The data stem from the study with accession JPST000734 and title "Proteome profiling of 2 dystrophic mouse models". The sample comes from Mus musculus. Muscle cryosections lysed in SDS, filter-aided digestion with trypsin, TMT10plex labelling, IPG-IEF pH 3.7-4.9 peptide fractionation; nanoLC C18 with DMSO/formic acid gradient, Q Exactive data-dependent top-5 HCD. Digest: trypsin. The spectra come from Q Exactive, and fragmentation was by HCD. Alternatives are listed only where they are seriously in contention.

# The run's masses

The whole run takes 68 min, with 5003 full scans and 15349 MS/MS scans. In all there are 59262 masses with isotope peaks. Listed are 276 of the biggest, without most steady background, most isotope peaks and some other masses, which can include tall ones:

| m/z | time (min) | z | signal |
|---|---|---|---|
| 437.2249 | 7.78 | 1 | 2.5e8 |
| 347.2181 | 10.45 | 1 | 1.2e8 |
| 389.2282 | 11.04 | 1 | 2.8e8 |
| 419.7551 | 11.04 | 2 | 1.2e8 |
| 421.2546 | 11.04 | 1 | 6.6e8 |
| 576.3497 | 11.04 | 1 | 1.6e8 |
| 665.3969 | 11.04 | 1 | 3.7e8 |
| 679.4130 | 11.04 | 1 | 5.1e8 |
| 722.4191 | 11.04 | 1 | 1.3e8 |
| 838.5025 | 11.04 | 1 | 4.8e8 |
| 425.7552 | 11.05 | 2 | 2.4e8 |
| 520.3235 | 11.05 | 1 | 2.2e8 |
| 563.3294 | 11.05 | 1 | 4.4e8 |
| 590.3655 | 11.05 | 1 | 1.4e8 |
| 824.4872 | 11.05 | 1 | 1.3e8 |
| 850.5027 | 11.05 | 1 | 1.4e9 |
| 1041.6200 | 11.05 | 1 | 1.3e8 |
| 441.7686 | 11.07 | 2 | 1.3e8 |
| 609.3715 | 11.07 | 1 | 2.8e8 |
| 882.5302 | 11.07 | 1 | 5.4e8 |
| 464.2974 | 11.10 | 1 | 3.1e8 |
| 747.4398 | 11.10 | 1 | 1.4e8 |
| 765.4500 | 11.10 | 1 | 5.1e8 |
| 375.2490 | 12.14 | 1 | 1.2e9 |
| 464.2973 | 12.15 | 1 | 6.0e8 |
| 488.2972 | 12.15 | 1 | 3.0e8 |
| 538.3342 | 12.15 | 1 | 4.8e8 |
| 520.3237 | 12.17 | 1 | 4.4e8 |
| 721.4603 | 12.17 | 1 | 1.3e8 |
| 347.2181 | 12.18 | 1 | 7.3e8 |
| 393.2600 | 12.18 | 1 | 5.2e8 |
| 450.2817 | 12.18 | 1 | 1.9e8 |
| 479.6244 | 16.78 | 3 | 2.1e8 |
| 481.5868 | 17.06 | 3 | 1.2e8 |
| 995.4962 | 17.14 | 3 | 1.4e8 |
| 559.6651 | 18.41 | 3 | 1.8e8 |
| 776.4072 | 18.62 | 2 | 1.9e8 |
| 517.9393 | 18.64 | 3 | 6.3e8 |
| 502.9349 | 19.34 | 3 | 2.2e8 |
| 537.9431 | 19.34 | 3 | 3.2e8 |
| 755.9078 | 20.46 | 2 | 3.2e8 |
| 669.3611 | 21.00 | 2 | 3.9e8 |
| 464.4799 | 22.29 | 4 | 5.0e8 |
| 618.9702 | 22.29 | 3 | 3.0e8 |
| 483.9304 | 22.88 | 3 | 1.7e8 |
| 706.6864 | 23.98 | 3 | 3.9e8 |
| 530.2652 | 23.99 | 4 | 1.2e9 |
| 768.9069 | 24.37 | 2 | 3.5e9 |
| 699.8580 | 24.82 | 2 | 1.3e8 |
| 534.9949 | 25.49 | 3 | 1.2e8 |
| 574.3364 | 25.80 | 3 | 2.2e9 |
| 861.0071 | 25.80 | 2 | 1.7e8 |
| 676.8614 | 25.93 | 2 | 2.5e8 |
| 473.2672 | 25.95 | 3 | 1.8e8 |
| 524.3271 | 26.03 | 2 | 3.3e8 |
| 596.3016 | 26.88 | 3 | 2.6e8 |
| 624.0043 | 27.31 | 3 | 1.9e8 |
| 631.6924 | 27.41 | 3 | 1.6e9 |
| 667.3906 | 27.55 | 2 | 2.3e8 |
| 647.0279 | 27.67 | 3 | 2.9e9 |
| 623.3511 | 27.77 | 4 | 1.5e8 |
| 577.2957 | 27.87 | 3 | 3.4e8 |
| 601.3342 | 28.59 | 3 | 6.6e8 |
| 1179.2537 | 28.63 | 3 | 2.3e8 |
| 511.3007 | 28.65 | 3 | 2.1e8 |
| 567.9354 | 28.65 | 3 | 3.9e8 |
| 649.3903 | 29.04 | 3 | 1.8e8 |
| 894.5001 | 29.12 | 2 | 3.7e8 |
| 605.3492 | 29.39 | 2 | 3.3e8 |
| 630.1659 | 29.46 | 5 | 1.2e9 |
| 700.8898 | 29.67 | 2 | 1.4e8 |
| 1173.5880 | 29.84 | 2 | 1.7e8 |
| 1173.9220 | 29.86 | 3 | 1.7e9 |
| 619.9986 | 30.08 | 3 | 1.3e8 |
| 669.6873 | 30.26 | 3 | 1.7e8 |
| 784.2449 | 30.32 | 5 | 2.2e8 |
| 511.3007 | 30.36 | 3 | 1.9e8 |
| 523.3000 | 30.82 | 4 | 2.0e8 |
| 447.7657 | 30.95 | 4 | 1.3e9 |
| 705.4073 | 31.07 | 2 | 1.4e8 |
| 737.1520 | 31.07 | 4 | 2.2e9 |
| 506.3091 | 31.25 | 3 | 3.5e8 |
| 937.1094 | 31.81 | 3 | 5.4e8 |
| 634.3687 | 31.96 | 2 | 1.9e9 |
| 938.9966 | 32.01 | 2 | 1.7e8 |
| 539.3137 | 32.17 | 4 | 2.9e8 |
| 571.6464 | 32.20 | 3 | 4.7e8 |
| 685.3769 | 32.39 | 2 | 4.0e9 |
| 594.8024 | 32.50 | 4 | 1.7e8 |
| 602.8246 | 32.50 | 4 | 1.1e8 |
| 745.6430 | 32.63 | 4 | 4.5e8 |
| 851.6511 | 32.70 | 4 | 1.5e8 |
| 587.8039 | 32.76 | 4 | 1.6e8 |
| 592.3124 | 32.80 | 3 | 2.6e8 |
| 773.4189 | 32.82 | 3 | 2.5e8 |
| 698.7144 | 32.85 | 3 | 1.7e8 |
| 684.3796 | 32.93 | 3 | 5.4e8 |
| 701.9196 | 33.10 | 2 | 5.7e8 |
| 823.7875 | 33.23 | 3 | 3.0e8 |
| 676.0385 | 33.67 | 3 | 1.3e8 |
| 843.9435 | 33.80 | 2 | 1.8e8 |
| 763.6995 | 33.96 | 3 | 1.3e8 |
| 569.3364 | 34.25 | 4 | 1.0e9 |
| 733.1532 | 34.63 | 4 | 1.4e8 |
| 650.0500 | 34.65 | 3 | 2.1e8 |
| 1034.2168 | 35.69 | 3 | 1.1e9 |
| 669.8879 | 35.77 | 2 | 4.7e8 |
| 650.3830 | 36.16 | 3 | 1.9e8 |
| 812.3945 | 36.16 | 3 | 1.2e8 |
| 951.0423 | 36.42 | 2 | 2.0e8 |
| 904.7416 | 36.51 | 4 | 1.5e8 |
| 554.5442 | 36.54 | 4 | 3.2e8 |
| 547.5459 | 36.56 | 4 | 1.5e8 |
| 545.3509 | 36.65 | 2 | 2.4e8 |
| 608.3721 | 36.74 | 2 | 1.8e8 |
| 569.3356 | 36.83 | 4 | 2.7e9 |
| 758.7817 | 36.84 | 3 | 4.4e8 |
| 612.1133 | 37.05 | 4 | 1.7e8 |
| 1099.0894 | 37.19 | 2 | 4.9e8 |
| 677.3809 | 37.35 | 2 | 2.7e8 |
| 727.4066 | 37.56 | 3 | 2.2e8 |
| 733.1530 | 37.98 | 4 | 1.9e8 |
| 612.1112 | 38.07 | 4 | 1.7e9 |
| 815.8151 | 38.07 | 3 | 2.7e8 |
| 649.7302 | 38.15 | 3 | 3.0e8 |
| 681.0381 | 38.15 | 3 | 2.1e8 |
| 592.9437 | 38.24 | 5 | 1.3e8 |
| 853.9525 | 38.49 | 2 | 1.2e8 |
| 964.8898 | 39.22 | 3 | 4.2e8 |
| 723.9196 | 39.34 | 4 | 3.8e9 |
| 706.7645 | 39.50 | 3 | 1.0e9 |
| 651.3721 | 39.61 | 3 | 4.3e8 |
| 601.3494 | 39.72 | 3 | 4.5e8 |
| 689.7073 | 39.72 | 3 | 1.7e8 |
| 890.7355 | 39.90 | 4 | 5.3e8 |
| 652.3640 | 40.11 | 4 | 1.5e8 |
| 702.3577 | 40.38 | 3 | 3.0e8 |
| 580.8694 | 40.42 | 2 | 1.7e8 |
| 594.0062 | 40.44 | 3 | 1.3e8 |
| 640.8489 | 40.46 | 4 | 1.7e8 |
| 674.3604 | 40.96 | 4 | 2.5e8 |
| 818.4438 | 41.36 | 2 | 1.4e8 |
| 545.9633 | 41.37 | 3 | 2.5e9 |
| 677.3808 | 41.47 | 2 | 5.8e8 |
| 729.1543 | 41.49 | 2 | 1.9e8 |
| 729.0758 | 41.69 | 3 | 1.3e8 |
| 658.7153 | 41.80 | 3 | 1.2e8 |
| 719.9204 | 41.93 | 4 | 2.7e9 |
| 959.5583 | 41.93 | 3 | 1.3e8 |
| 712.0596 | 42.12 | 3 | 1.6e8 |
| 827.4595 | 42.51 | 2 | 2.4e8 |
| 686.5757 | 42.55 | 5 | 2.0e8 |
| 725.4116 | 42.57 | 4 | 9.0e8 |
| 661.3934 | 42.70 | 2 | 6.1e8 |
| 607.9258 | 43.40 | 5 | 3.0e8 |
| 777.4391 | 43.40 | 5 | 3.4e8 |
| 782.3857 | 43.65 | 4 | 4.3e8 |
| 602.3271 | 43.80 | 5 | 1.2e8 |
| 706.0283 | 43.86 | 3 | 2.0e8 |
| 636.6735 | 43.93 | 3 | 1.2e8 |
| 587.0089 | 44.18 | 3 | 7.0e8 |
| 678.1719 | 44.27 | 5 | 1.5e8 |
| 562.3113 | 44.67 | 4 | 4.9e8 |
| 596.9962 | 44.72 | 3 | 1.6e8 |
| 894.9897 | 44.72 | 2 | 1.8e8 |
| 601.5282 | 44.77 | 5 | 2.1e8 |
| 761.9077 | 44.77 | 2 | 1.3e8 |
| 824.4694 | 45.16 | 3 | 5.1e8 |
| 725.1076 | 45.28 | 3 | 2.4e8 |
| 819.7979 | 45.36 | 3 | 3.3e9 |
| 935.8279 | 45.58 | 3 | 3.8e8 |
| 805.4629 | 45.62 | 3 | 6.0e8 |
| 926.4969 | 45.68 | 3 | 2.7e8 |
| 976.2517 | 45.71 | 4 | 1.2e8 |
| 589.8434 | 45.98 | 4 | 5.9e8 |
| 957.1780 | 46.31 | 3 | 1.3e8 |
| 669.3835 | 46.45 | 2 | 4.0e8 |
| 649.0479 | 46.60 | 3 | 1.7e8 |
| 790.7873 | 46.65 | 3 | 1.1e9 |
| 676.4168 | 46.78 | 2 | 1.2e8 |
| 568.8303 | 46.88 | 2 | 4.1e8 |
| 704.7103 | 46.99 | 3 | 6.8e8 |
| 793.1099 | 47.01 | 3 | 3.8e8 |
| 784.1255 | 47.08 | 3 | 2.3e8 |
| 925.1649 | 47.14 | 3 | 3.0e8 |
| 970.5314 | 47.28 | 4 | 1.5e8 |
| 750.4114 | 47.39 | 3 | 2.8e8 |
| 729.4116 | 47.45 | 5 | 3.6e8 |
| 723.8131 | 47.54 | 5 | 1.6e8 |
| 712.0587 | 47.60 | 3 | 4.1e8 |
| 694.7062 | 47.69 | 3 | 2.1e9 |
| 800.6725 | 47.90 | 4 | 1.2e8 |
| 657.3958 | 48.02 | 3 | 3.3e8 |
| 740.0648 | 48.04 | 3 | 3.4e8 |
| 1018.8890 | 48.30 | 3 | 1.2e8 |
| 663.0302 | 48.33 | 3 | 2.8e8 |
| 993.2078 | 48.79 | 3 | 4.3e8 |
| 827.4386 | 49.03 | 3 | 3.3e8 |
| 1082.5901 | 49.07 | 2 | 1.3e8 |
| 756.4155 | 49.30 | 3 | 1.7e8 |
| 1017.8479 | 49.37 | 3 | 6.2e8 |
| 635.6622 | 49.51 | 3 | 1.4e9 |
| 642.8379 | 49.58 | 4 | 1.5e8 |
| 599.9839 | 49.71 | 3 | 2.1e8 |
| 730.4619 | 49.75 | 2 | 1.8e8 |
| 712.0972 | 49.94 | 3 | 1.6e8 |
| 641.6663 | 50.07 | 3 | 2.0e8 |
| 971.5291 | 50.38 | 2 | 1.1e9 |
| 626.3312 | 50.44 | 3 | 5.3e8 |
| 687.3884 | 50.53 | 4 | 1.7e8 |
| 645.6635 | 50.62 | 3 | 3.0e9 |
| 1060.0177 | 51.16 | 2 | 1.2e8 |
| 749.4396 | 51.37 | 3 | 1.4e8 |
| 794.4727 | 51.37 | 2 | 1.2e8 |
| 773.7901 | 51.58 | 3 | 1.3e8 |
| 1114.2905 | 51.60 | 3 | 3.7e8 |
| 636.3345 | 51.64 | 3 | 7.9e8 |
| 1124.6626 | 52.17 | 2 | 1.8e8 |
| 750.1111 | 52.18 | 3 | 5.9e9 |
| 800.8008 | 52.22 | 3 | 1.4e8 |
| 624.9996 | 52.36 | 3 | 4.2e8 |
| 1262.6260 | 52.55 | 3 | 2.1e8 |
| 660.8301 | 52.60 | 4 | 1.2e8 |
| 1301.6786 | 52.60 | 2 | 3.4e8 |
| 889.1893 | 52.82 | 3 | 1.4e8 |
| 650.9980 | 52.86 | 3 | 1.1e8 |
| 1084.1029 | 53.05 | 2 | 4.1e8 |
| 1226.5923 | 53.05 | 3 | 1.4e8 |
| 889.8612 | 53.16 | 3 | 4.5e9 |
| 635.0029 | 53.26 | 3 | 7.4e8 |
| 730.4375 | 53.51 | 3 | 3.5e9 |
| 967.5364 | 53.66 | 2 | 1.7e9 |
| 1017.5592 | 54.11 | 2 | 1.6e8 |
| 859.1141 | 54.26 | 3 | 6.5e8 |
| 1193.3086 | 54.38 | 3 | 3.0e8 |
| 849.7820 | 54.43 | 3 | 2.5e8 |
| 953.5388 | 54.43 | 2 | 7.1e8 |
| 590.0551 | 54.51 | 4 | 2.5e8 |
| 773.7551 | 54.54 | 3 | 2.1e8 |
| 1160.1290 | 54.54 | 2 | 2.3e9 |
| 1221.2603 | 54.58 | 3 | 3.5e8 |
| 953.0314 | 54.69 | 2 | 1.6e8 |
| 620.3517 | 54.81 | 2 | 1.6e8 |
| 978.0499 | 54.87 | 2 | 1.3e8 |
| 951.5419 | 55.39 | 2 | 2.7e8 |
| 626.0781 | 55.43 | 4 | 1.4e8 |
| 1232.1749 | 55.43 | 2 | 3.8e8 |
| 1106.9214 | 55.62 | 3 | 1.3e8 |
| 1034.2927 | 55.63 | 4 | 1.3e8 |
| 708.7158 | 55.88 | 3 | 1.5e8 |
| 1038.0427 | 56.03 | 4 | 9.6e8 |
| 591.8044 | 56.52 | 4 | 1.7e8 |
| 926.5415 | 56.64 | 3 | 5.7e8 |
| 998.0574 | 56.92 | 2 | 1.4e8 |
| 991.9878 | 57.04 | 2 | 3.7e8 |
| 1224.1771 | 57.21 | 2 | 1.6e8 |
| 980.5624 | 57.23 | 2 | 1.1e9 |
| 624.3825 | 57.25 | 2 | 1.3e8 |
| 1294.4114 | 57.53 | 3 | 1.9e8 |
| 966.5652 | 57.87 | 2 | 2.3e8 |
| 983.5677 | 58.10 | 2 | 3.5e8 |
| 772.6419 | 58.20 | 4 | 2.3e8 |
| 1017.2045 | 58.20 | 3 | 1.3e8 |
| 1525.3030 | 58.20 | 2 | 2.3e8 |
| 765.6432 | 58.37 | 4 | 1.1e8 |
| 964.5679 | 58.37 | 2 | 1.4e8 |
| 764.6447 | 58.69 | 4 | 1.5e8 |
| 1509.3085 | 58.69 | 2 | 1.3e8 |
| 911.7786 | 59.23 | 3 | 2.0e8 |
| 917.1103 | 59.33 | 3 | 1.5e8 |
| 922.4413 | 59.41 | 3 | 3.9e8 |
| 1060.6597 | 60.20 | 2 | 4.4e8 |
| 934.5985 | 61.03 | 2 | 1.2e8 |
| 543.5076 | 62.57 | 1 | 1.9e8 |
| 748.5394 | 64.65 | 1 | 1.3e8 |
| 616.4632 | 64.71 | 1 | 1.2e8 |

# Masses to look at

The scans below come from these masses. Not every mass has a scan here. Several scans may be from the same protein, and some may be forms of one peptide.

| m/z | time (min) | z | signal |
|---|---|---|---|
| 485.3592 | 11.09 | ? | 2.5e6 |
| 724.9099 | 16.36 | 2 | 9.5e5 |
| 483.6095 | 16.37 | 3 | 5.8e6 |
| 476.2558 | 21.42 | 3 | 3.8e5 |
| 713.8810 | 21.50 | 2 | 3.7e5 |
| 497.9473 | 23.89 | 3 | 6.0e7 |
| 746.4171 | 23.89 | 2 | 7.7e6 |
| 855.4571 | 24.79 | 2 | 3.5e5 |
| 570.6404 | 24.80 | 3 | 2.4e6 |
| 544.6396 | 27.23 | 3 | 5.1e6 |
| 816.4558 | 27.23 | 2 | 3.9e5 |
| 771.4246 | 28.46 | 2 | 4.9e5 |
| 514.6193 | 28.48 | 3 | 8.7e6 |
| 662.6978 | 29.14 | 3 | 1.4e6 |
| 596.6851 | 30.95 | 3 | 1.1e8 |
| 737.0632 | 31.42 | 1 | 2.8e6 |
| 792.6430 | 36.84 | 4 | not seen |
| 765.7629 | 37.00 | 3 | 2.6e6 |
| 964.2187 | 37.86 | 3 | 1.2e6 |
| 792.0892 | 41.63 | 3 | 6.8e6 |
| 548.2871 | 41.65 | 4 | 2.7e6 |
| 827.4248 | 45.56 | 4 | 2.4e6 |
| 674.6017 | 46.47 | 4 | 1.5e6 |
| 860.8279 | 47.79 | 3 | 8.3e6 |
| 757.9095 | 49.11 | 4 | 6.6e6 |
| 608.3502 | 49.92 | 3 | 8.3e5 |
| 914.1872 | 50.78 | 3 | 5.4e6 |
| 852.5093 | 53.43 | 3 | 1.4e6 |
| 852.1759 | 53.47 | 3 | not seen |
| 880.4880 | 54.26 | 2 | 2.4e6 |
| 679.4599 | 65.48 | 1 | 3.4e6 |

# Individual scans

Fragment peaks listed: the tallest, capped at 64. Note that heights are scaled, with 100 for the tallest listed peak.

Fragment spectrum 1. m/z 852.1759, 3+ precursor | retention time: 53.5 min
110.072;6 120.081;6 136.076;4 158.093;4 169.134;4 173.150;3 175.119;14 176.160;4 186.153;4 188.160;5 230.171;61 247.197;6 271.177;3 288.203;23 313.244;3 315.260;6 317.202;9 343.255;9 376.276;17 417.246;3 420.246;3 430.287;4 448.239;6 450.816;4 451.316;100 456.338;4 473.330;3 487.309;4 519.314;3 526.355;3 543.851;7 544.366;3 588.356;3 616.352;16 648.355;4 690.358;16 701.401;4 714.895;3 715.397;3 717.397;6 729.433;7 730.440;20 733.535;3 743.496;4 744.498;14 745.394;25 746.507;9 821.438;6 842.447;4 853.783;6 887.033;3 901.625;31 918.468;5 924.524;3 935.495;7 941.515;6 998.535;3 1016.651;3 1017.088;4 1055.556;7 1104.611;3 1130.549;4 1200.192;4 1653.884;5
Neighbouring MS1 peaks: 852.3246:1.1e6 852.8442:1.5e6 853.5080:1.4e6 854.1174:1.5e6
Leading candidate: (+229.16)-SLGEEPVGGLGSLLDPAK(+229.16)K(+229.16)
Estimated confidence: firm, 99%
Not ruled out: none
Source protein: SH3 and multiple ankyrin repeat domains protein 3 (Shank3, Q4ACU6)
Ion assignments: 230.171 = cleaved tag, 317.202 = b1, 376.276 = y1, 430.287 = b2, 451.316 = y4++, 487.309 = b3, 526.355 = int(PAK(+229.16)), 588.356 = a4, 616.352 = b4, 717.397 = a5, 733.535 = y2, 745.394 = b5, 842.447 = b6, 901.625 = y4, 941.515 = b7, 998.535 = b8, 1016.651 = y5, 1055.556 = b9, 1653.884 = b15

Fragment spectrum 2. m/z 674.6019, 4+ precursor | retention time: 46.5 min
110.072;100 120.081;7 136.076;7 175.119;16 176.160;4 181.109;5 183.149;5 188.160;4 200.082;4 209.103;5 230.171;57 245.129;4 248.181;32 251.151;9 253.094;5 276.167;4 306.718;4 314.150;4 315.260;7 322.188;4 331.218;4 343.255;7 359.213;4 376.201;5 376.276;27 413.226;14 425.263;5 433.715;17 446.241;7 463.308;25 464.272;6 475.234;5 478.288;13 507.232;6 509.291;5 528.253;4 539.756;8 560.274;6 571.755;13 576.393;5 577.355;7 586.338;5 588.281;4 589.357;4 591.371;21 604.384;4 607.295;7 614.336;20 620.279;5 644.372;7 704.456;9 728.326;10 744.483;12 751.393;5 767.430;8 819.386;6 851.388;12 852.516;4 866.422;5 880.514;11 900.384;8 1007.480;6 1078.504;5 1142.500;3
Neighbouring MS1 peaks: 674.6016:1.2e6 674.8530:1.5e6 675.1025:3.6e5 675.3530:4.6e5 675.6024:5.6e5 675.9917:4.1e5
Leading candidate: (+229.16)-ESPAHDM(+15.99)EPFSIDLHAPLSK(+229.16)
Estimated confidence: firm, 99%
Not ruled out: none
Source protein: Endosomal/lysosomal proton channel TMEM175 (Tmem175, Q9CXY1)
Ion assignments: 110.072 = imm(H), 120.081 = imm(F), 181.109 = int(AH-CO), 209.103 = int(AH), 230.171 = cleaved tag, 245.129 = int(PF), 251.151 = int(LH), 253.094 = int(HD), 322.188 = int(LHA), 331.218 = a1, 359.213 = b1, 376.201 = b5++, 376.276 = y1, 433.715 = b6++, 446.241 = b2, 463.308 = y2, 507.232 = b7++, 560.274 = int(PFSID), 571.755 = b8++, 576.393 = y3, 586.338 = a4, 614.336 = b4, 620.279 = b9++, 728.326 = b11-H2O++, 744.483 = y5, 751.393 = b5, 851.388 = b13++, 866.422 = b6, 1078.504 = b8-CH4SO, 1142.500 = b8

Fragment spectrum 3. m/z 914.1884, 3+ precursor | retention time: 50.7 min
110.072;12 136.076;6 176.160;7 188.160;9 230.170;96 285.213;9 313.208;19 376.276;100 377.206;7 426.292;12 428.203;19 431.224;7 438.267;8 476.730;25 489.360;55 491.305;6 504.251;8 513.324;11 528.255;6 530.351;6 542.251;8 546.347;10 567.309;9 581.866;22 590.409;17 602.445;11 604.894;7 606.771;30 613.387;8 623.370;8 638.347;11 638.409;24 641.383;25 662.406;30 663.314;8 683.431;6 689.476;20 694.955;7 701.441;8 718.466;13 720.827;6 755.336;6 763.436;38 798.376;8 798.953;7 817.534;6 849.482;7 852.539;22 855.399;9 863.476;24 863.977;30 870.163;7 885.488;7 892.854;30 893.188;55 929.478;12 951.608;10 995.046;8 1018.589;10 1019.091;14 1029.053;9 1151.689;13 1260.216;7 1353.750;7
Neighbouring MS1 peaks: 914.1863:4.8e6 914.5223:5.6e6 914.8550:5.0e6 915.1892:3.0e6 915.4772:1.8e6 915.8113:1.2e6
Leading candidate: (+229.16)-M(+15.99)LSQPLK(+229.16)DSDAEVYSIIK(+229.16)
Estimated confidence: firm, 99%
Not ruled out: none
Source protein: Serine hydroxymethyltransferase, cytosolic (Shmt1, P50431)
Ion assignments: 136.076 = imm(Y), 230.170 = cleaved tag, 376.276 = y1, 377.206 = b1, 426.292 = b2-CH4SO, 489.360 = y2, 513.324 = b3-CH4SO, 602.445 = y3, 641.383 = b4-CH4SO, 683.431 = int(PLK(+229.16)D), 689.476 = y4, 852.539 = y5, 885.488 = int(PLK(+229.16)DSD), 892.854 = precursor-CH4SO+++, 893.188 = precursor-CH4SO+++ M+1, 951.608 = y6, 1018.589 = y14++, 1019.091 = y14++ M+1, 1151.689 = y8, 1353.750 = y10

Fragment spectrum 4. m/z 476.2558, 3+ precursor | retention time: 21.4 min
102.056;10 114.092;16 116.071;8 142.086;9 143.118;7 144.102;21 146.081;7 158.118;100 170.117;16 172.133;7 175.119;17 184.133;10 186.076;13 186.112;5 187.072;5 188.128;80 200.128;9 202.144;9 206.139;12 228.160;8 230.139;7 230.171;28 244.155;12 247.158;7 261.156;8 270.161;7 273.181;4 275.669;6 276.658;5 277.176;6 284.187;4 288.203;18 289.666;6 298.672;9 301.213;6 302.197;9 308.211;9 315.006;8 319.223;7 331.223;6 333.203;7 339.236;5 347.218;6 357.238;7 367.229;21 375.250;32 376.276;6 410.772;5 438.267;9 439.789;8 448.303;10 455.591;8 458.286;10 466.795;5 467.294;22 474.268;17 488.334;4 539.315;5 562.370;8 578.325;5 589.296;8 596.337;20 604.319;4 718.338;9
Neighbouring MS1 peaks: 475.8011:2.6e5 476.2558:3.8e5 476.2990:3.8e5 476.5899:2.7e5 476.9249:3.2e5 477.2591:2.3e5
Leading candidate: (+229.16)-HATGIEDGELR
Estimated confidence: firm, 99%
Not ruled out: none
Source protein: Cullin-4B (Cul4b, A2A432)
Ion assignments: 102.056 = imm(E), 175.119 = y1, 230.171 = cleaved tag, 261.156 = b3-H2O++, 270.161 = b3++, 288.203 = y2, 289.666 = b4-H2O++, 298.672 = b4++, 339.236 = a1, 367.229 = b1, 438.267 = b2, 474.268 = y4, 539.315 = b3, 578.325 = b4-H2O, 589.296 = y5, 596.337 = b4, 718.338 = y6

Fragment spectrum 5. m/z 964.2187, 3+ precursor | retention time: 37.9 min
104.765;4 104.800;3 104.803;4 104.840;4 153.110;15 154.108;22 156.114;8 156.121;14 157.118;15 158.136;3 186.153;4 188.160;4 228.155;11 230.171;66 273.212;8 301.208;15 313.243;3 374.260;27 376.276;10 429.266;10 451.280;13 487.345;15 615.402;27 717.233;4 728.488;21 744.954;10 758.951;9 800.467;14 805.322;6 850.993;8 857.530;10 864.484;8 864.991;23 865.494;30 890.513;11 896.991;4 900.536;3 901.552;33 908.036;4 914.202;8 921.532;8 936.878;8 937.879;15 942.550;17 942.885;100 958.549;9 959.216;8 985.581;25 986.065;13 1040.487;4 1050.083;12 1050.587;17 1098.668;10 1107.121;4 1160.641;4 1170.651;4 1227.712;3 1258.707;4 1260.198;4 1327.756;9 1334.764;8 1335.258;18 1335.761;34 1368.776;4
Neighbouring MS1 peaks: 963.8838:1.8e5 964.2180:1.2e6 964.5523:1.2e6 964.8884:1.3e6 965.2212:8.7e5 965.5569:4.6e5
Leading candidate: (+229.16)-GRAGVSFALGISTINRGNHTYLK(+229.16)
Estimated confidence: speculative, 30%
Not ruled out: another sequence or form (fair, 70%)
Ion assignments: 230.171 = cleaved tag, 376.276 = y1, 864.484 = y13-H2O++, 864.991 = y13-NH3++, 865.494 = y13-NH3++ M+1, 890.513 = y5, 958.549 = y15++, 1160.641 = y19++, 1327.756 = b12-H2O

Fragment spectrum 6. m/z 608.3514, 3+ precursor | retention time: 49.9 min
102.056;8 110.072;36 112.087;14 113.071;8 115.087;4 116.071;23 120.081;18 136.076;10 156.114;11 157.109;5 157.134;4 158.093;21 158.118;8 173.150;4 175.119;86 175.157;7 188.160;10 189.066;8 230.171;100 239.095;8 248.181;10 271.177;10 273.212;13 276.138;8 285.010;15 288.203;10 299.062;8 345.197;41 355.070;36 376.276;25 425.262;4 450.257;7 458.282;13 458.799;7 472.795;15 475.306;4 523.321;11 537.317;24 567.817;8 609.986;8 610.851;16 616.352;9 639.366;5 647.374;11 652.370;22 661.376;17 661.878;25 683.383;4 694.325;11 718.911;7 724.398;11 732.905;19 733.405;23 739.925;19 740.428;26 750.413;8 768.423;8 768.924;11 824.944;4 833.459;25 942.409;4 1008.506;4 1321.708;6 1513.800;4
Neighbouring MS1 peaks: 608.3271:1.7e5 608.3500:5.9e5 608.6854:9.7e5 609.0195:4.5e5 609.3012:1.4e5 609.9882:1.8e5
Leading candidate: (+229.16)-DLK(+229.16)EEFTE(+14.02)ALR
Estimated confidence: good, 90%
Not ruled out: none
Source protein: Tripeptidyl-peptidase 2 (Tpp2, Q64514)
Ion assignments: 102.056 = imm(E), 112.087 = imm(R-NH3), 120.081 = imm(F), 157.109 = y1-H2O, 158.093 = y1-NH3, 175.119 = y1, 230.171 = cleaved tag, 271.177 = y2-NH3, 288.203 = y2, 345.197 = b1, 458.282 = b2, 472.795 = b4++, 537.317 = b5++, 610.851 = b6++, 616.352 = int(K(+229.16)EE), 652.370 = b7-H2O++, 661.376 = b7++, 661.878 = b7++ M+1, 683.383 = y9++, 732.905 = b8++, 733.405 = b8++ M+1, 739.925 = y10++, 740.428 = y10++ M+1, 750.413 = y6, 768.423 = b9++, 768.924 = b9++ M+1, 1008.506 = y8

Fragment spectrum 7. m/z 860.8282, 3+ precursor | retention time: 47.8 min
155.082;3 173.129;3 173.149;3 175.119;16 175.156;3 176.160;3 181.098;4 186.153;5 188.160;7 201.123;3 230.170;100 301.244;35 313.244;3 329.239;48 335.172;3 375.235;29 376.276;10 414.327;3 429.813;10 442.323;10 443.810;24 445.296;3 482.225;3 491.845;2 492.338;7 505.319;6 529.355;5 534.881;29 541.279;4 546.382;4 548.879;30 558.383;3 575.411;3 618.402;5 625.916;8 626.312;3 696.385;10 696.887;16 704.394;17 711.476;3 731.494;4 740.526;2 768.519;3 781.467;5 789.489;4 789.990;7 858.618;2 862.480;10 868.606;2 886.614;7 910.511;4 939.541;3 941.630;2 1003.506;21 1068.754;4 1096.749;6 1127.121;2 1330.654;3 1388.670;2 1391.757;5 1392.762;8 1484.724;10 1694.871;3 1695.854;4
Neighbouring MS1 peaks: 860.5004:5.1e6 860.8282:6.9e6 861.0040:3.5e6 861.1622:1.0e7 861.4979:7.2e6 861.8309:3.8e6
Leading candidate: (+229.16)-VISK(+229.16)PLPGPTEPSDTLDSIR
Estimated confidence: firm, 99%
Not ruled out: none
Source protein: Smoothelin (Smtn, Q921U8)
Ion assignments: 155.082 = int(PG), 173.129 = int(IS-CO), 175.119 = y1, 201.123 = int(IS), 230.170 = cleaved tag, 301.244 = a1, 329.239 = b1, 375.235 = y3, 414.327 = a2, 442.323 = b2, 443.810 = b4++, 445.296 = int(SK(+229.16)), 482.225 = int(PGPTE), 492.338 = b5++, 529.355 = b3, 548.879 = b6++, 558.383 = int(ISK(+229.16)), 625.916 = b8++, 704.394 = y6, 789.489 = b11++, 789.990 = b11++ M+1, 858.618 = a4, 868.606 = b4-H2O, 886.614 = b4, 1003.506 = y9, 1068.754 = a6, 1096.749 = b6, 1330.654 = y12, 1484.724 = y14, 1694.871 = y16
Likely interfering peptide: (+229.16)-VPPSTVEYLEK(+229.16), charge 2, m/z 860.50; its peaks: 376.276 = y1, 505.319 = y2, 618.402 = y3, 781.467 = y4, 910.511 = y5, 939.541 = b7, 1391.757 = y10

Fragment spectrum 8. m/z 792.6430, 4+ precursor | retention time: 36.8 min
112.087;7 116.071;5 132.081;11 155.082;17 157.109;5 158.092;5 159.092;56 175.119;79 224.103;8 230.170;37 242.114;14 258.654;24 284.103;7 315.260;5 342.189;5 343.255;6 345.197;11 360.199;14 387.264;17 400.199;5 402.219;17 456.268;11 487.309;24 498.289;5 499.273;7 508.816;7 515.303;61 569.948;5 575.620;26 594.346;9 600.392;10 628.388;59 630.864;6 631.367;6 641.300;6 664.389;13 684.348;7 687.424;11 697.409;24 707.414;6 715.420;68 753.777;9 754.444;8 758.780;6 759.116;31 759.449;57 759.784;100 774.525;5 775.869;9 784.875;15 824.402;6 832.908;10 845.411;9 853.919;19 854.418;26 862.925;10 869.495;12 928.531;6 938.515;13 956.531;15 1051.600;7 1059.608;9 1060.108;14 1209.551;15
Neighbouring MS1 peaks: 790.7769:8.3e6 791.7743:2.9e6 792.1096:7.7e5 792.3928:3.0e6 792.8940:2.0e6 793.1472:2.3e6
Leading candidate: (+229.16)-DGLLSPGSWNGEPGGEGSRPATPSDGAGRR at M+1
Estimated confidence: fair, 80%
Not ruled out: (+229.16)-DGLLSPGSWN(+0.98)GEPGGEGSRPATPSDGAGRR (speculative, 10%)
Deamidation and a 13C precursor both add about 1 Da.
Source protein: Junctophilin-2 (Jph2, Q9ET78)
Ion assignments (first sequence): 112.087 = imm(R-NH3), 155.082 = int(PG), 157.109 = y1-H2O, 158.092 = y1-NH3, 159.092 = imm(W), 175.119 = y1, 224.103 = int(SPG-H2O), 230.170 = cleaved tag, 242.114 = int(SPG), 258.654 = y5++, 342.189 = int(GAGR), 345.197 = b1, 402.219 = b2, 487.309 = a3, 499.273 = y5-NH3, 515.303 = b3, 575.620 = y18+++, 600.392 = a4, 628.388 = b4, 684.348 = y14-NH3++, 687.424 = a5, 697.409 = b5-H2O, 715.420 = b5, 853.919 = y18-H2O++, 854.418 = y18-NH3++, 862.925 = y18++, 869.495 = b7, 928.531 = a8, 938.515 = b8-H2O, 956.531 = b8

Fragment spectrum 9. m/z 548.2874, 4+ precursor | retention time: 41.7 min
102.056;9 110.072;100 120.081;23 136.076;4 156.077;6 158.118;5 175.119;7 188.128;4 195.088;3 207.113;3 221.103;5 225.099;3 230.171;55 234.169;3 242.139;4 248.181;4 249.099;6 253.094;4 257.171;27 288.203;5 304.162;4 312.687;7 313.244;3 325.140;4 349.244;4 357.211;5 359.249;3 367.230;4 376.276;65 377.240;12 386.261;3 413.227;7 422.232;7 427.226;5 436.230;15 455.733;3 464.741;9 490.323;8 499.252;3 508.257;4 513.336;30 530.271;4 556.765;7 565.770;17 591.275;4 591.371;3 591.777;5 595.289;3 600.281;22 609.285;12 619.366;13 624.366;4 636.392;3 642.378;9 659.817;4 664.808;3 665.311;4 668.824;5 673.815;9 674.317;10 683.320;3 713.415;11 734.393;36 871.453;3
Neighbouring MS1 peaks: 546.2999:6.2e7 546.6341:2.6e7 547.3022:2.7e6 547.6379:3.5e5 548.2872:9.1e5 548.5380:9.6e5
Leading candidate: (+229.16)-FLQ(+0.98)DHGSDSFLAEHK(+229.16)
Estimated confidence: firm, 99%
Not ruled out: none
Source protein: Peptidyl-prolyl cis-trans isomerase FKBP3 (Fkbp3, Q62446)
Ion assignments: 102.056 = imm(E), 110.072 = imm(H), 120.081 = imm(F), 195.088 = int(HG), 225.099 = int(DH-CO), 230.171 = cleaved tag, 253.094 = int(DH), 257.171 = y2++, 312.687 = y3-H2O++, 349.244 = a1, 357.211 = y4++, 359.249 = y1-NH3, 376.276 = y1, 377.240 = b1, 427.226 = b5-H2O++, 436.230 = b5++, 455.733 = b6-H2O++, 464.741 = b6++, 490.323 = b2, 499.252 = b7-H2O++, 508.257 = b7++, 513.336 = y2, 556.765 = b8-H2O++, 565.770 = b8++, 591.371 = a3, 600.281 = b9-H2O++, 609.285 = b9++, 619.366 = b3, 624.366 = y3-H2O, 642.378 = y3, 673.815 = b10-H2O++, 674.317 = b10-H2O++ M+1, 713.415 = y4, 734.393 = b4, 871.453 = b5

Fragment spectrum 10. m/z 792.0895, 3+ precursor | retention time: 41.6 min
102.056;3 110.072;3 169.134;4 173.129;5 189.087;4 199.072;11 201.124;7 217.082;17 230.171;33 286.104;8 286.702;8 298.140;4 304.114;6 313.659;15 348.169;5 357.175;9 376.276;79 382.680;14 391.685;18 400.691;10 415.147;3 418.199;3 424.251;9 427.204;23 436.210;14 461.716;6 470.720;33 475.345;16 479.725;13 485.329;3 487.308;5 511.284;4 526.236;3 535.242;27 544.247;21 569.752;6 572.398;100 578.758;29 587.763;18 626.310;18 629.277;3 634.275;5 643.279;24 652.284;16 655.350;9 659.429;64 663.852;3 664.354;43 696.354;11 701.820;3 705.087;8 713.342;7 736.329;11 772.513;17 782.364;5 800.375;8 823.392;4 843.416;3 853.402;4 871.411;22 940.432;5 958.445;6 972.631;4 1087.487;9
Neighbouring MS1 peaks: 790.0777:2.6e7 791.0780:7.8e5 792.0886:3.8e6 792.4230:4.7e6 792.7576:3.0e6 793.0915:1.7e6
Leading candidate: (+229.16)-GHSDSSASESEVSLLSPVK(+229.16)
Estimated confidence: firm, 99%
Not ruled out: none
Source protein: Serine/threonine-protein phosphatase 4 regulatory subunit 2 (Ppp4r2, Q0VGB7)
Ion assignments: 102.056 = imm(E), 110.072 = imm(H), 173.129 = int(SL-CO), 189.087 = int(SE-CO), 199.072 = int(SE-H2O), 201.124 = int(SL), 217.082 = int(SE), 230.171 = cleaved tag, 286.104 = int(SES-H2O), 286.702 = y3++, 304.114 = int(SES), 313.659 = b4++, 348.169 = b5-H2O++, 357.175 = b5++, 376.276 = y1, 391.685 = b6-H2O++, 400.691 = b6++, 424.251 = b2, 427.204 = b7-H2O++, 436.210 = b7++, 470.720 = b8-H2O++, 475.345 = y2, 479.725 = b8++, 511.284 = b3, 535.242 = b9-H2O++, 544.247 = b9++, 572.398 = y3, 578.758 = b10-H2O++, 587.763 = b10++, 626.310 = b4, 643.279 = b11-H2O++, 652.284 = b11++, 659.429 = y4, 701.820 = b12++, 713.342 = b5, 736.329 = b13-H2O++, 772.513 = y5, 782.364 = b6-H2O, 800.375 = b6, 843.416 = a7, 853.402 = b7-H2O, 871.411 = b7, 940.432 = b8-H2O, 958.445 = b8, 972.631 = y7, 1087.487 = b9

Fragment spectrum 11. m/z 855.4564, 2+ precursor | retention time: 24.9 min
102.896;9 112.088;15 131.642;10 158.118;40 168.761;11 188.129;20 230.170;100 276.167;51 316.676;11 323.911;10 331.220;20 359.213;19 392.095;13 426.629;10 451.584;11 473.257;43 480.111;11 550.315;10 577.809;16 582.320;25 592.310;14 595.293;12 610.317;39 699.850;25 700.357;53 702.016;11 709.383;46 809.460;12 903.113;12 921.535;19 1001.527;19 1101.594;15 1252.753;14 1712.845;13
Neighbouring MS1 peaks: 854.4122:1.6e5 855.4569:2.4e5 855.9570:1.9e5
Leading candidate: (+229.16)-ENHVVLASPEETR
Estimated confidence: firm, 99%
Not ruled out: none
Source protein: Vasorin (Vasn, Q9CZT5)
Ion assignments: 112.088 = imm(R-NH3), 230.170 = cleaved tag, 276.167 = y2, 331.220 = a1, 359.213 = b1, 473.257 = b2, 582.320 = a3, 592.310 = b3-H2O, 610.317 = b3, 709.383 = b4, 921.535 = b6, 1001.527 = y9

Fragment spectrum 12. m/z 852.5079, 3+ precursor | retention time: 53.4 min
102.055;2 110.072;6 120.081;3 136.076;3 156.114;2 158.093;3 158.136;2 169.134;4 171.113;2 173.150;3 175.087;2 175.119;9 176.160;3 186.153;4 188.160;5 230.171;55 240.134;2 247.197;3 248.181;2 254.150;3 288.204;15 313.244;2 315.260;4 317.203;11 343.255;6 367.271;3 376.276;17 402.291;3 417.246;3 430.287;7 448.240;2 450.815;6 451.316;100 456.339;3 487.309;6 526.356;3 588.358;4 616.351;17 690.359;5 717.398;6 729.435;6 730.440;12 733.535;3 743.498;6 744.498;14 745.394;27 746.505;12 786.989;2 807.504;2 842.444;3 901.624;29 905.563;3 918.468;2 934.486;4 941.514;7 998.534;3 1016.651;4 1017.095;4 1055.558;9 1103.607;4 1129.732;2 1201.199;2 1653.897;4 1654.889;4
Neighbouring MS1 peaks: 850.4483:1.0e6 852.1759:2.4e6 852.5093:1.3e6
Leading candidate: (+229.16)-SLGEEPVGGLGSLLDPAK(+229.16)K(+229.16) at M+1
Estimated confidence: firm, 99%
Not ruled out: none
Source protein: SH3 and multiple ankyrin repeat domains protein 3 (Shank3, Q4ACU6)
Ion assignments: 102.055 = imm(E), 171.113 = int(LG), 230.171 = cleaved tag, 254.150 = int(PVG), 317.203 = b1, 367.271 = y2++, 376.276 = y1, 402.291 = a2, 430.287 = b2, 451.316 = y4++, 487.309 = b3, 526.356 = int(PAK(+229.16)), 588.358 = a4, 616.351 = b4, 717.398 = a5, 733.535 = y2, 745.394 = b5, 807.504 = y12++, 842.444 = b6, 901.624 = y4, 905.563 = y14++, 941.514 = b7, 998.534 = b8, 1016.651 = y5, 1055.558 = b9, 1129.732 = y6, 1653.897 = b15, 1654.889 = b15 M+1

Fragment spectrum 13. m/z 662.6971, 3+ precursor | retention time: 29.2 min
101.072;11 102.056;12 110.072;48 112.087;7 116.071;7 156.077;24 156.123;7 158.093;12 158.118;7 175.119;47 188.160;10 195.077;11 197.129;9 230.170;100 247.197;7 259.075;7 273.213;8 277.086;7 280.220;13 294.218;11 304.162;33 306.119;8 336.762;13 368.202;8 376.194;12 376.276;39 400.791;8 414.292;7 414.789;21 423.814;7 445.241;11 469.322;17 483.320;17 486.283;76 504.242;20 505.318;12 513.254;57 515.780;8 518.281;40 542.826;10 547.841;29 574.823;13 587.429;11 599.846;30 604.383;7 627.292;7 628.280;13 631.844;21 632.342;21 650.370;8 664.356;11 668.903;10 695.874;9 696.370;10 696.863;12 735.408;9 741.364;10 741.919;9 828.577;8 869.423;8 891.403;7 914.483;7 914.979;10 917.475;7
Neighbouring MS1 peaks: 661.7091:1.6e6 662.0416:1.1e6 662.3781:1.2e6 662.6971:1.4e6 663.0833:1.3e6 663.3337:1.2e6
Leading candidate: not identified

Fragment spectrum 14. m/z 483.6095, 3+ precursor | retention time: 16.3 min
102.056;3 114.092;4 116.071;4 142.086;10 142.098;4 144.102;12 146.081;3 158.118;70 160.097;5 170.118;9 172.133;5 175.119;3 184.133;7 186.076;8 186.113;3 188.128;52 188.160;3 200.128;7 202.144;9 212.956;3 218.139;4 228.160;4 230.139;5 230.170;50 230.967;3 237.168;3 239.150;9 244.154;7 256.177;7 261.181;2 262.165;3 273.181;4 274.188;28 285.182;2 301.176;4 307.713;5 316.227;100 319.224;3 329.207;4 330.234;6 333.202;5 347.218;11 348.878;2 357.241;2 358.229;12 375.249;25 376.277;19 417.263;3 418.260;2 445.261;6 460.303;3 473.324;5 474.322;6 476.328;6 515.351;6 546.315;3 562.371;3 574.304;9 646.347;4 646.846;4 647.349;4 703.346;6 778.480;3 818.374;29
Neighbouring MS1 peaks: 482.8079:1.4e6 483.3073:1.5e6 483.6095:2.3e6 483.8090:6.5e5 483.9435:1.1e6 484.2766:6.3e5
Leading candidate: (+229.16)-QSEEDVRK(+229.16)
Estimated confidence: firm, 99%
Not ruled out: none
Source protein: NEDD8 ultimate buster 1 (Nub1, P54729)
Ion assignments: 102.056 = imm(E), 230.170 = cleaved tag, 307.713 = y3-NH3++, 316.227 = y3++, 330.234 = a1, 358.229 = b1, 376.277 = y1, 417.263 = a2, 445.261 = b2, 515.351 = y2-NH3, 574.304 = b3, 703.346 = b4, 818.374 = b5

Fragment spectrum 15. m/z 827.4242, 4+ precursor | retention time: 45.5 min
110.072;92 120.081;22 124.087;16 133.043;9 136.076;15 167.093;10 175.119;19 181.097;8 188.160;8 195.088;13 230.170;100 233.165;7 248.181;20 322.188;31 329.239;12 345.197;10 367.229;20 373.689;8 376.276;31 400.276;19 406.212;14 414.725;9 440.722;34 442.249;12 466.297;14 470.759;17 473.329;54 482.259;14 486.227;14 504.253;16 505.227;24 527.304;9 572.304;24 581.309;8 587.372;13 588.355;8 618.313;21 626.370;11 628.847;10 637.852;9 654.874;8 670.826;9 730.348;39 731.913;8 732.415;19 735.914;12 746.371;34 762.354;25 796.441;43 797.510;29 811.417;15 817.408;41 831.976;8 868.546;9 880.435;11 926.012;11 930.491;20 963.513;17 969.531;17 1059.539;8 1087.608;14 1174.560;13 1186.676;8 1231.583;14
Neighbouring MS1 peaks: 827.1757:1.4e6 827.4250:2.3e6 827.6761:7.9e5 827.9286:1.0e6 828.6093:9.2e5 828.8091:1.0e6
Leading candidate: (+229.16)-DC(+57.02)LQALEDGHSTSSIYLVK(+229.16)PENTNR at M+1
Estimated confidence: good, 90%
Not ruled out: none
Source protein: Angiopoietin-related protein 2 (Angptl2, Q9R045)
Ion assignments: 110.072 = imm(H), 133.043 = imm(C(cam)), 136.076 = imm(Y), 175.119 = y1, 230.170 = cleaved tag, 345.197 = b1, 504.253 = y4, 505.227 = b2, 618.313 = b3, 730.348 = y6, 731.913 = y10++, 732.415 = y10++ M+1, 746.371 = b4, 817.408 = b5, 831.976 = y12++, 926.012 = y14++, 930.491 = b6, 969.531 = y15++, 1059.539 = b7, 1087.608 = y7, 1174.560 = b8, 1186.676 = y8, 1231.583 = b9

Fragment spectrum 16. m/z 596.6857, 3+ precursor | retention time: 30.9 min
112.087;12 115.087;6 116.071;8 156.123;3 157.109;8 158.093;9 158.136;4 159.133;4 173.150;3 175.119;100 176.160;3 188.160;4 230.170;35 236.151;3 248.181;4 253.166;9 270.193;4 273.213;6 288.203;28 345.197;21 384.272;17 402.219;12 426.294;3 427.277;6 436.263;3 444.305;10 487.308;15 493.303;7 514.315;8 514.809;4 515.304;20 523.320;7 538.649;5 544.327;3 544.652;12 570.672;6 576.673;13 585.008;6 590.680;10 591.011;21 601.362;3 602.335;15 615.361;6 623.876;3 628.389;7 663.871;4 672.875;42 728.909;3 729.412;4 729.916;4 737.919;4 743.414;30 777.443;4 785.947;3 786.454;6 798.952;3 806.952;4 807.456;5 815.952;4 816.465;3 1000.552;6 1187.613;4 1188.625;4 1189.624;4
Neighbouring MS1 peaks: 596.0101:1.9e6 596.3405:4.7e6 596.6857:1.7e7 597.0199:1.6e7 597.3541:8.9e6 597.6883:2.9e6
Leading candidate: unassigned

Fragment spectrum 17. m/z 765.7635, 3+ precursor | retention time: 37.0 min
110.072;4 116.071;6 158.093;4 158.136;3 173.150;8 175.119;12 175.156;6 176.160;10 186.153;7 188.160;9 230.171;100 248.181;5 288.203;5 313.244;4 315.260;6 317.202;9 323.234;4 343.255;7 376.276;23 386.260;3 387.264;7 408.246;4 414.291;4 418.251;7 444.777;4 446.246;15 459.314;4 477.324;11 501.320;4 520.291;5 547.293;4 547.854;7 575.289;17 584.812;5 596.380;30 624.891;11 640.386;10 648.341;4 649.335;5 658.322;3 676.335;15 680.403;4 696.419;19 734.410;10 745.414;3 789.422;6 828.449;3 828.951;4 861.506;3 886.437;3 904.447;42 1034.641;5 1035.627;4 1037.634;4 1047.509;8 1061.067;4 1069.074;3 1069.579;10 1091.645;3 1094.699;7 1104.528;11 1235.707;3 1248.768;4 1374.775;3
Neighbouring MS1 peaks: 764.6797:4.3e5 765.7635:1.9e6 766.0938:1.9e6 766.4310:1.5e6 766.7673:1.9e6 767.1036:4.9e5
Leading candidate: (+229.16)-SEETLDE(+14.02)GPPK(+229.16)YTK(+229.16)
Estimated confidence: good, 90%
Not ruled out: none
Source protein: Peptidyl-prolyl cis-trans isomerase FKBP3 (Fkbp3, Q62446)
Ion assignments: 230.171 = cleaved tag, 317.202 = b1, 376.276 = y1, 418.251 = a2, 446.246 = b2, 459.314 = y2-H2O, 477.324 = y2, 547.293 = a3, 547.854 = y5++, 575.289 = b3, 596.380 = y6++, 624.891 = y7++, 640.386 = y3, 648.341 = a4, 658.322 = b4-H2O, 676.335 = b4, 696.419 = y8++, 745.414 = y9-NH3++, 789.422 = b5, 828.449 = b11++, 828.951 = b11++ M+1, 886.437 = b6-H2O, 904.447 = b6, 1047.509 = b7, 1094.699 = y5, 1104.528 = b8, 1248.768 = y7

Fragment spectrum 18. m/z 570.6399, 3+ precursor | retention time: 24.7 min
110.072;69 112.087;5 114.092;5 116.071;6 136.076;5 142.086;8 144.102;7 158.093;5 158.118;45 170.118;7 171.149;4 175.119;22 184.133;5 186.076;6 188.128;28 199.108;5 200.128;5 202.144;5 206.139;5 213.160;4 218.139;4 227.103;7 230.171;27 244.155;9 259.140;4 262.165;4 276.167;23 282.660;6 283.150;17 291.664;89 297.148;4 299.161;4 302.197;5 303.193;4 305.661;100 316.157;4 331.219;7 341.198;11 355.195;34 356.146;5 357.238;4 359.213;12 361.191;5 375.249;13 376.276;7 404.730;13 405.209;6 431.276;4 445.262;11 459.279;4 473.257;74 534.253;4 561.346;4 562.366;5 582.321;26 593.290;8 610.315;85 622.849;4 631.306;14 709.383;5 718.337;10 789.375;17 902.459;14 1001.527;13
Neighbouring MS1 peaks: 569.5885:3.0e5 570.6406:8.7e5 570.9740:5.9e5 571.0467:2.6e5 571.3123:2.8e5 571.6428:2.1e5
The same neutral mass as scan 11, in a different charge state and at about the same time. Recurring here: scan 11's b1, b2, b3, b4, y2 and y9.
Leading candidate: (+229.16)-ENHVVLASPEETR
Estimated confidence: firm, 99%
Not ruled out: none
Source protein: Vasorin (Vasn, Q9CZT5)
Ion assignments: 110.072 = imm(H), 112.087 = imm(R-NH3), 158.093 = y1-NH3, 175.119 = y1, 199.108 = int(PE-CO), 213.160 = int(VL), 227.103 = int(PE), 230.171 = cleaved tag, 259.140 = y2-NH3, 276.167 = y2, 297.148 = b3-NH3++, 305.661 = b3++, 316.157 = y5++, 331.219 = a1, 355.195 = b4++, 356.146 = int(PEE), 359.213 = b1, 404.730 = b5++, 405.209 = y3, 445.262 = a2, 473.257 = b2, 534.253 = y4, 582.321 = a3, 593.290 = b3-NH3, 610.315 = b3, 631.306 = y5, 709.383 = b4, 718.337 = y6, 789.375 = y7, 902.459 = y8, 1001.527 = y9

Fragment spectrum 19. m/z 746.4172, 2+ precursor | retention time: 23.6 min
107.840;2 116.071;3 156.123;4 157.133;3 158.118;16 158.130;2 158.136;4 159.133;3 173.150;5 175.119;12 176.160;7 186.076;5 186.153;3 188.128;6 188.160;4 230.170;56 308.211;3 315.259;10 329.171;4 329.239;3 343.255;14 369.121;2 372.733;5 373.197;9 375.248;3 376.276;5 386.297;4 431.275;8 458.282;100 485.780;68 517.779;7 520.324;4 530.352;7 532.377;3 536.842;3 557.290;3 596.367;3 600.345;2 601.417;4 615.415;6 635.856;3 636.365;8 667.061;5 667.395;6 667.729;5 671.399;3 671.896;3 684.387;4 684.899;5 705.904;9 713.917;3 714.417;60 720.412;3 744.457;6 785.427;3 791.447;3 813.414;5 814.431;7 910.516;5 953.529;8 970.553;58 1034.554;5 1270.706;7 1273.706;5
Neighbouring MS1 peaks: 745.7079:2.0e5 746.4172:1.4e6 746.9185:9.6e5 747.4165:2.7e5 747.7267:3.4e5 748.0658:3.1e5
Leading candidate: (+229.16)-LDPEEM(+15.99)K(+229.16)R
Estimated confidence: firm, 99%
Not ruled out: none
Source protein: Mitochondrial import receptor subunit TOM5 homolog (Tomm5, B1AXP6)
Ion assignments: 175.119 = y1, 230.170 = cleaved tag, 315.259 = a1, 343.255 = b1, 458.282 = b2, 485.780 = y6-CH4SO++, 517.779 = y6++, 532.377 = y2, 615.415 = y3-CH4SO, 714.417 = precursor-CH4SO++, 744.457 = y4-CH4SO, 785.427 = a5, 813.414 = b5, 970.553 = y6-CH4SO, 1034.554 = y6

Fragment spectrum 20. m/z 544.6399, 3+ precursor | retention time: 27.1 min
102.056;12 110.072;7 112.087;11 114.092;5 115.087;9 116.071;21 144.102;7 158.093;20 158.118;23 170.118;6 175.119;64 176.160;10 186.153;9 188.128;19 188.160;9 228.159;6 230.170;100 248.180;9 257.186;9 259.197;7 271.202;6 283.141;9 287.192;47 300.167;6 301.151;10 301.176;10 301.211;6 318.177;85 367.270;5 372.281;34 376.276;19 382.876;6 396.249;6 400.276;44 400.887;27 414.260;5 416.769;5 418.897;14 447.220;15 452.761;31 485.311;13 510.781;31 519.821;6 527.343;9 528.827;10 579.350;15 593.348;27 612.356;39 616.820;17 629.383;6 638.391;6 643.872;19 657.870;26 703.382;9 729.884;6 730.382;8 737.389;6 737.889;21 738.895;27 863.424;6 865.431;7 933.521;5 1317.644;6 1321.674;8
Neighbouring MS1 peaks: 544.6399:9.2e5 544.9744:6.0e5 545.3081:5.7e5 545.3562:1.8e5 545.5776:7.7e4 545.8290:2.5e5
Leading candidate: (+229.16)-GLPDK(+229.16)SEEE(+14.02)R
Estimated confidence: good, 90%
Not ruled out: none
Source protein: Voltage-dependent L-type calcium channel subunit alpha-1S (Cacna1s, Q02789)
Ion assignments: 102.056 = imm(E), 112.087 = imm(R-NH3), 158.093 = y1-NH3, 175.119 = y1, 230.170 = cleaved tag, 259.197 = a1, 287.192 = b1, 300.167 = y2-H2O, 301.151 = y2-NH3, 318.177 = y2, 372.281 = a2, 400.276 = b2, 447.220 = y3, 485.311 = b5++, 510.781 = y6++, 519.821 = b6-H2O++, 528.827 = b6++, 593.348 = b7++, 612.356 = b4, 616.820 = y8++, 657.870 = b8++, 703.382 = int(K(+229.16)SEE)

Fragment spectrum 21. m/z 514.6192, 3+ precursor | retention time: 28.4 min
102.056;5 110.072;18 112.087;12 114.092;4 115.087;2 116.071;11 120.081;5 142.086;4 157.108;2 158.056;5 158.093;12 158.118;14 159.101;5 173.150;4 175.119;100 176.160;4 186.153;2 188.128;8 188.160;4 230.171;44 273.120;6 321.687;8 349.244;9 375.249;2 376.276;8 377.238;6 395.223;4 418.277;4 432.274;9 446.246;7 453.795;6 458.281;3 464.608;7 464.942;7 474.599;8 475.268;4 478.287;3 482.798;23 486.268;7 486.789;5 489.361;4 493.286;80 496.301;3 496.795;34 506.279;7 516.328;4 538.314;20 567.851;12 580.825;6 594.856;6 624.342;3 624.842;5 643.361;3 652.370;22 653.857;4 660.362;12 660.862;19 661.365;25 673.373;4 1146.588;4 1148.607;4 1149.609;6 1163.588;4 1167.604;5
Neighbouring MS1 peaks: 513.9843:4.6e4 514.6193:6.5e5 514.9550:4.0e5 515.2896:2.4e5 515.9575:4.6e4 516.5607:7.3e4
Leading candidate: (+229.16)-FEK(+229.16)EM(+15.99)IDR
Estimated confidence: firm, 98%
Not ruled out: none
Source protein: 2,4-dienoyl-CoA reductase [(3E)-enoyl-CoA-producing], mitochondrial (Decr1, Q9CQ62)
Ion assignments: 102.056 = imm(E), 112.087 = imm(R-NH3), 120.081 = imm(F), 157.108 = y1-H2O, 158.093 = y1-NH3, 175.119 = y1, 230.171 = cleaved tag, 273.120 = y2-NH3, 349.244 = a1, 377.238 = b1, 432.274 = b3++, 478.287 = a2, 486.268 = y4-CH4SO, 493.286 = precursor-CH4SO+++, 496.795 = b4++, 506.279 = b2

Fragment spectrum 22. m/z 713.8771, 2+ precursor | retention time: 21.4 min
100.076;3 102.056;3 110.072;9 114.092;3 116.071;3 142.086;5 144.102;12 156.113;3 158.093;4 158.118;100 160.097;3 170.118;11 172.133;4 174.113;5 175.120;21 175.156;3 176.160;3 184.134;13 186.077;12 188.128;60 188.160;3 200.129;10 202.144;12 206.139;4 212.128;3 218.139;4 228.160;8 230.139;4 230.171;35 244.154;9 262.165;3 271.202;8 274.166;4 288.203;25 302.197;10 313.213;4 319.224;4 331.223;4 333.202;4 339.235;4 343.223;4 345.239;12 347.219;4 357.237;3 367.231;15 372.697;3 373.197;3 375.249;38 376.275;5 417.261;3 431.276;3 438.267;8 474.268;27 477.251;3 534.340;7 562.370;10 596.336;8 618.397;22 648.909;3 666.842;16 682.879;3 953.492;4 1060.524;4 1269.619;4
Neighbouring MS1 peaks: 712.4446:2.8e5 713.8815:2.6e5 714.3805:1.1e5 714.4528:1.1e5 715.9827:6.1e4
Same neutral mass as scan 4, in a different charge state and at about the same time. Recurring here: that scan's b1, b2, b4, y1, y2 and y4.
Leading candidate: (+229.16)-HATGIEDGELR
Estimated confidence: firm, 98%
Not ruled out: none
Source protein: Cullin-4B (Cul4b, A2A432)
Ion assignments: 102.056 = imm(E), 110.072 = imm(H), 158.093 = y1-NH3, 175.120 = y1, 230.171 = cleaved tag, 288.203 = y2, 339.235 = a1, 367.231 = b1, 438.267 = b2, 474.268 = y4, 477.251 = b7++, 596.336 = b4, 953.492 = b7, 1060.524 = y10

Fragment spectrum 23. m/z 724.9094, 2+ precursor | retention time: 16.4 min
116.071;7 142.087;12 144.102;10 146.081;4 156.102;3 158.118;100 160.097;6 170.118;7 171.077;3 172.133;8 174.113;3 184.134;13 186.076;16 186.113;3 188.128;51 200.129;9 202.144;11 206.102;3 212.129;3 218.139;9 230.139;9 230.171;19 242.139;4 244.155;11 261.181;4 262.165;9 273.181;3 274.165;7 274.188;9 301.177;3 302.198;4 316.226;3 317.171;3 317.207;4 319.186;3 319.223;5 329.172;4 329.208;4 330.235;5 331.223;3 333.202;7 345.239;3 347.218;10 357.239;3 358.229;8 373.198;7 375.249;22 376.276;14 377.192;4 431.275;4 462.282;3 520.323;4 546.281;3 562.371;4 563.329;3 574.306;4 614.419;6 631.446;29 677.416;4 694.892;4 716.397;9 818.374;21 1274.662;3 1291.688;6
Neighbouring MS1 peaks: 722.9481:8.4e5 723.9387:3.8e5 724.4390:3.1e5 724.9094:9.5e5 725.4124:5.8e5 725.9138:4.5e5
Same neutral mass as scan 14, in a different charge state and at about the same time. Recurring here: that scan's b1, b3, b5 and y1.
Leading candidate: (+229.16)-QSEEDVRK(+229.16)
Estimated confidence: good, 95%
Not ruled out: none
Source protein: NEDD8 ultimate buster 1 (Nub1, P54729)
Ion assignments: 230.171 = cleaved tag, 330.235 = a1, 358.229 = b1, 376.276 = y1, 574.306 = b3, 614.419 = y3-NH3, 631.446 = y3, 716.397 = precursor-NH3++, 818.374 = b5

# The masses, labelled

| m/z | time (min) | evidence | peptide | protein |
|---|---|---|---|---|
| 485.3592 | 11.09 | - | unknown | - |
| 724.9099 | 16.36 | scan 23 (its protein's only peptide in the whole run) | (+229.16)-QSEEDVRK(+229.16) | Nub1 (rests on one peptide) |
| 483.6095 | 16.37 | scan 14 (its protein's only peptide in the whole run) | (+229.16)-QSEEDVRK(+229.16) | Nub1 (rests on one peptide) |
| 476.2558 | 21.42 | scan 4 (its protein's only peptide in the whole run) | (+229.16)-HATGIEDGELR | Cul4b (rests on one peptide) |
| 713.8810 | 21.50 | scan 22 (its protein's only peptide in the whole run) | (+229.16)-HATGIEDGELR | Cul4b (rests on one peptide) |
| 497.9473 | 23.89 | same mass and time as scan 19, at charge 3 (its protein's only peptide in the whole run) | (+229.16)-LDPEEM(+15.99)K(+229.16)R | Tomm5 (rests on one peptide) |
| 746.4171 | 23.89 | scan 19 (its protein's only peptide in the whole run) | (+229.16)-LDPEEM(+15.99)K(+229.16)R | Tomm5 (rests on one peptide) |
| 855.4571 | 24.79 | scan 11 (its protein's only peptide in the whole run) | (+229.16)-ENHVVLASPEETR | Vasn (rests on one peptide) |
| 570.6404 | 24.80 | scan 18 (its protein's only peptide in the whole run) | (+229.16)-ENHVVLASPEETR | Vasn (rests on one peptide) |
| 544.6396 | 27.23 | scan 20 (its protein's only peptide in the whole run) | (+229.16)-GLPDK(+229.16)SEEE(+14.02)R | Cacna1s (rests on one peptide) |
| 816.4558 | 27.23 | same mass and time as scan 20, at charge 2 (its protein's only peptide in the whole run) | (+229.16)-GLPDK(+229.16)SEEE(+14.02)R | Cacna1s (rests on one peptide) |
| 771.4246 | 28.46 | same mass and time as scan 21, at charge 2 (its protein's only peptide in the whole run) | (+229.16)-FEK(+229.16)EM(+15.99)IDR | Decr1 (rests on one peptide) |
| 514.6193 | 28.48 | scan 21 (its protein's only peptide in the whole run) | (+229.16)-FEK(+229.16)EM(+15.99)IDR | Decr1 (rests on one peptide) |
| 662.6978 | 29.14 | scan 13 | unknown | - |
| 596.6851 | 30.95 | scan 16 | unknown | - |
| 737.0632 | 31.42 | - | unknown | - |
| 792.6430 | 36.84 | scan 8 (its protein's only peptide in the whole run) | (+229.16)-DGLLSPGSWNGEPGGEGSRPATPSDGAGRR at M+1 (uncertain) | Jph2 (rests on one peptide) |
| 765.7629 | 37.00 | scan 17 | (+229.16)-SEETLDE(+14.02)GPPK(+229.16)YTK(+229.16) | Fkbp3 |
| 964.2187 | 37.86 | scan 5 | (+229.16)-GRAGVSFALGISTINRGNHTYLK(+229.16) (only a guess) | - |
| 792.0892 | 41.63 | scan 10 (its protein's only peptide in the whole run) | (+229.16)-GHSDSSASESEVSLLSPVK(+229.16) | Ppp4r2 (rests on one peptide) |
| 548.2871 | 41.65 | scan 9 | (+229.16)-FLQ(+0.98)DHGSDSFLAEHK(+229.16) | Fkbp3 |
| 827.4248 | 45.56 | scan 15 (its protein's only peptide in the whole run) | (+229.16)-DC(+57.02)LQALEDGHSTSSIYLVK(+229.16)PENTNR at M+1 | Angptl2 (rests on one peptide) |
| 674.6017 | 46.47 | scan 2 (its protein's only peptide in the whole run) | (+229.16)-ESPAHDM(+15.99)EPFSIDLHAPLSK(+229.16) | Tmem175 (rests on one peptide) |
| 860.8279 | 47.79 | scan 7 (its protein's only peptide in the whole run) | (+229.16)-VISK(+229.16)PLPGPTEPSDTLDSIR | Smtn (rests on one peptide) |
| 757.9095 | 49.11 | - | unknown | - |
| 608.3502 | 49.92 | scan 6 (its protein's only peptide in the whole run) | (+229.16)-DLK(+229.16)EEFTE(+14.02)ALR | Tpp2 (rests on one peptide) |
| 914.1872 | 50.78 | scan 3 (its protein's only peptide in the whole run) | (+229.16)-M(+15.99)LSQPLK(+229.16)DSDAEVYSIIK(+229.16) | Shmt1 (rests on one peptide) |
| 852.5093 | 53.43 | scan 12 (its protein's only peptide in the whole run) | (+229.16)-SLGEEPVGGLGSLLDPAK(+229.16)K(+229.16) at M+1 | Shank3 (rests on one peptide) |
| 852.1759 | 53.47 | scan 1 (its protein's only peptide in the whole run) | (+229.16)-SLGEEPVGGLGSLLDPAK(+229.16)K(+229.16) | Shank3 (rests on one peptide) |
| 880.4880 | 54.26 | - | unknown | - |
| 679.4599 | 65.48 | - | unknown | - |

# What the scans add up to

- Scans 9 and 17: 2 peptides of Peptidyl-prolyl cis-trans isomerase FKBP3 (Fkbp3, Q62446). These scans cover residues 28-42 and 100-113 of its 224 residues.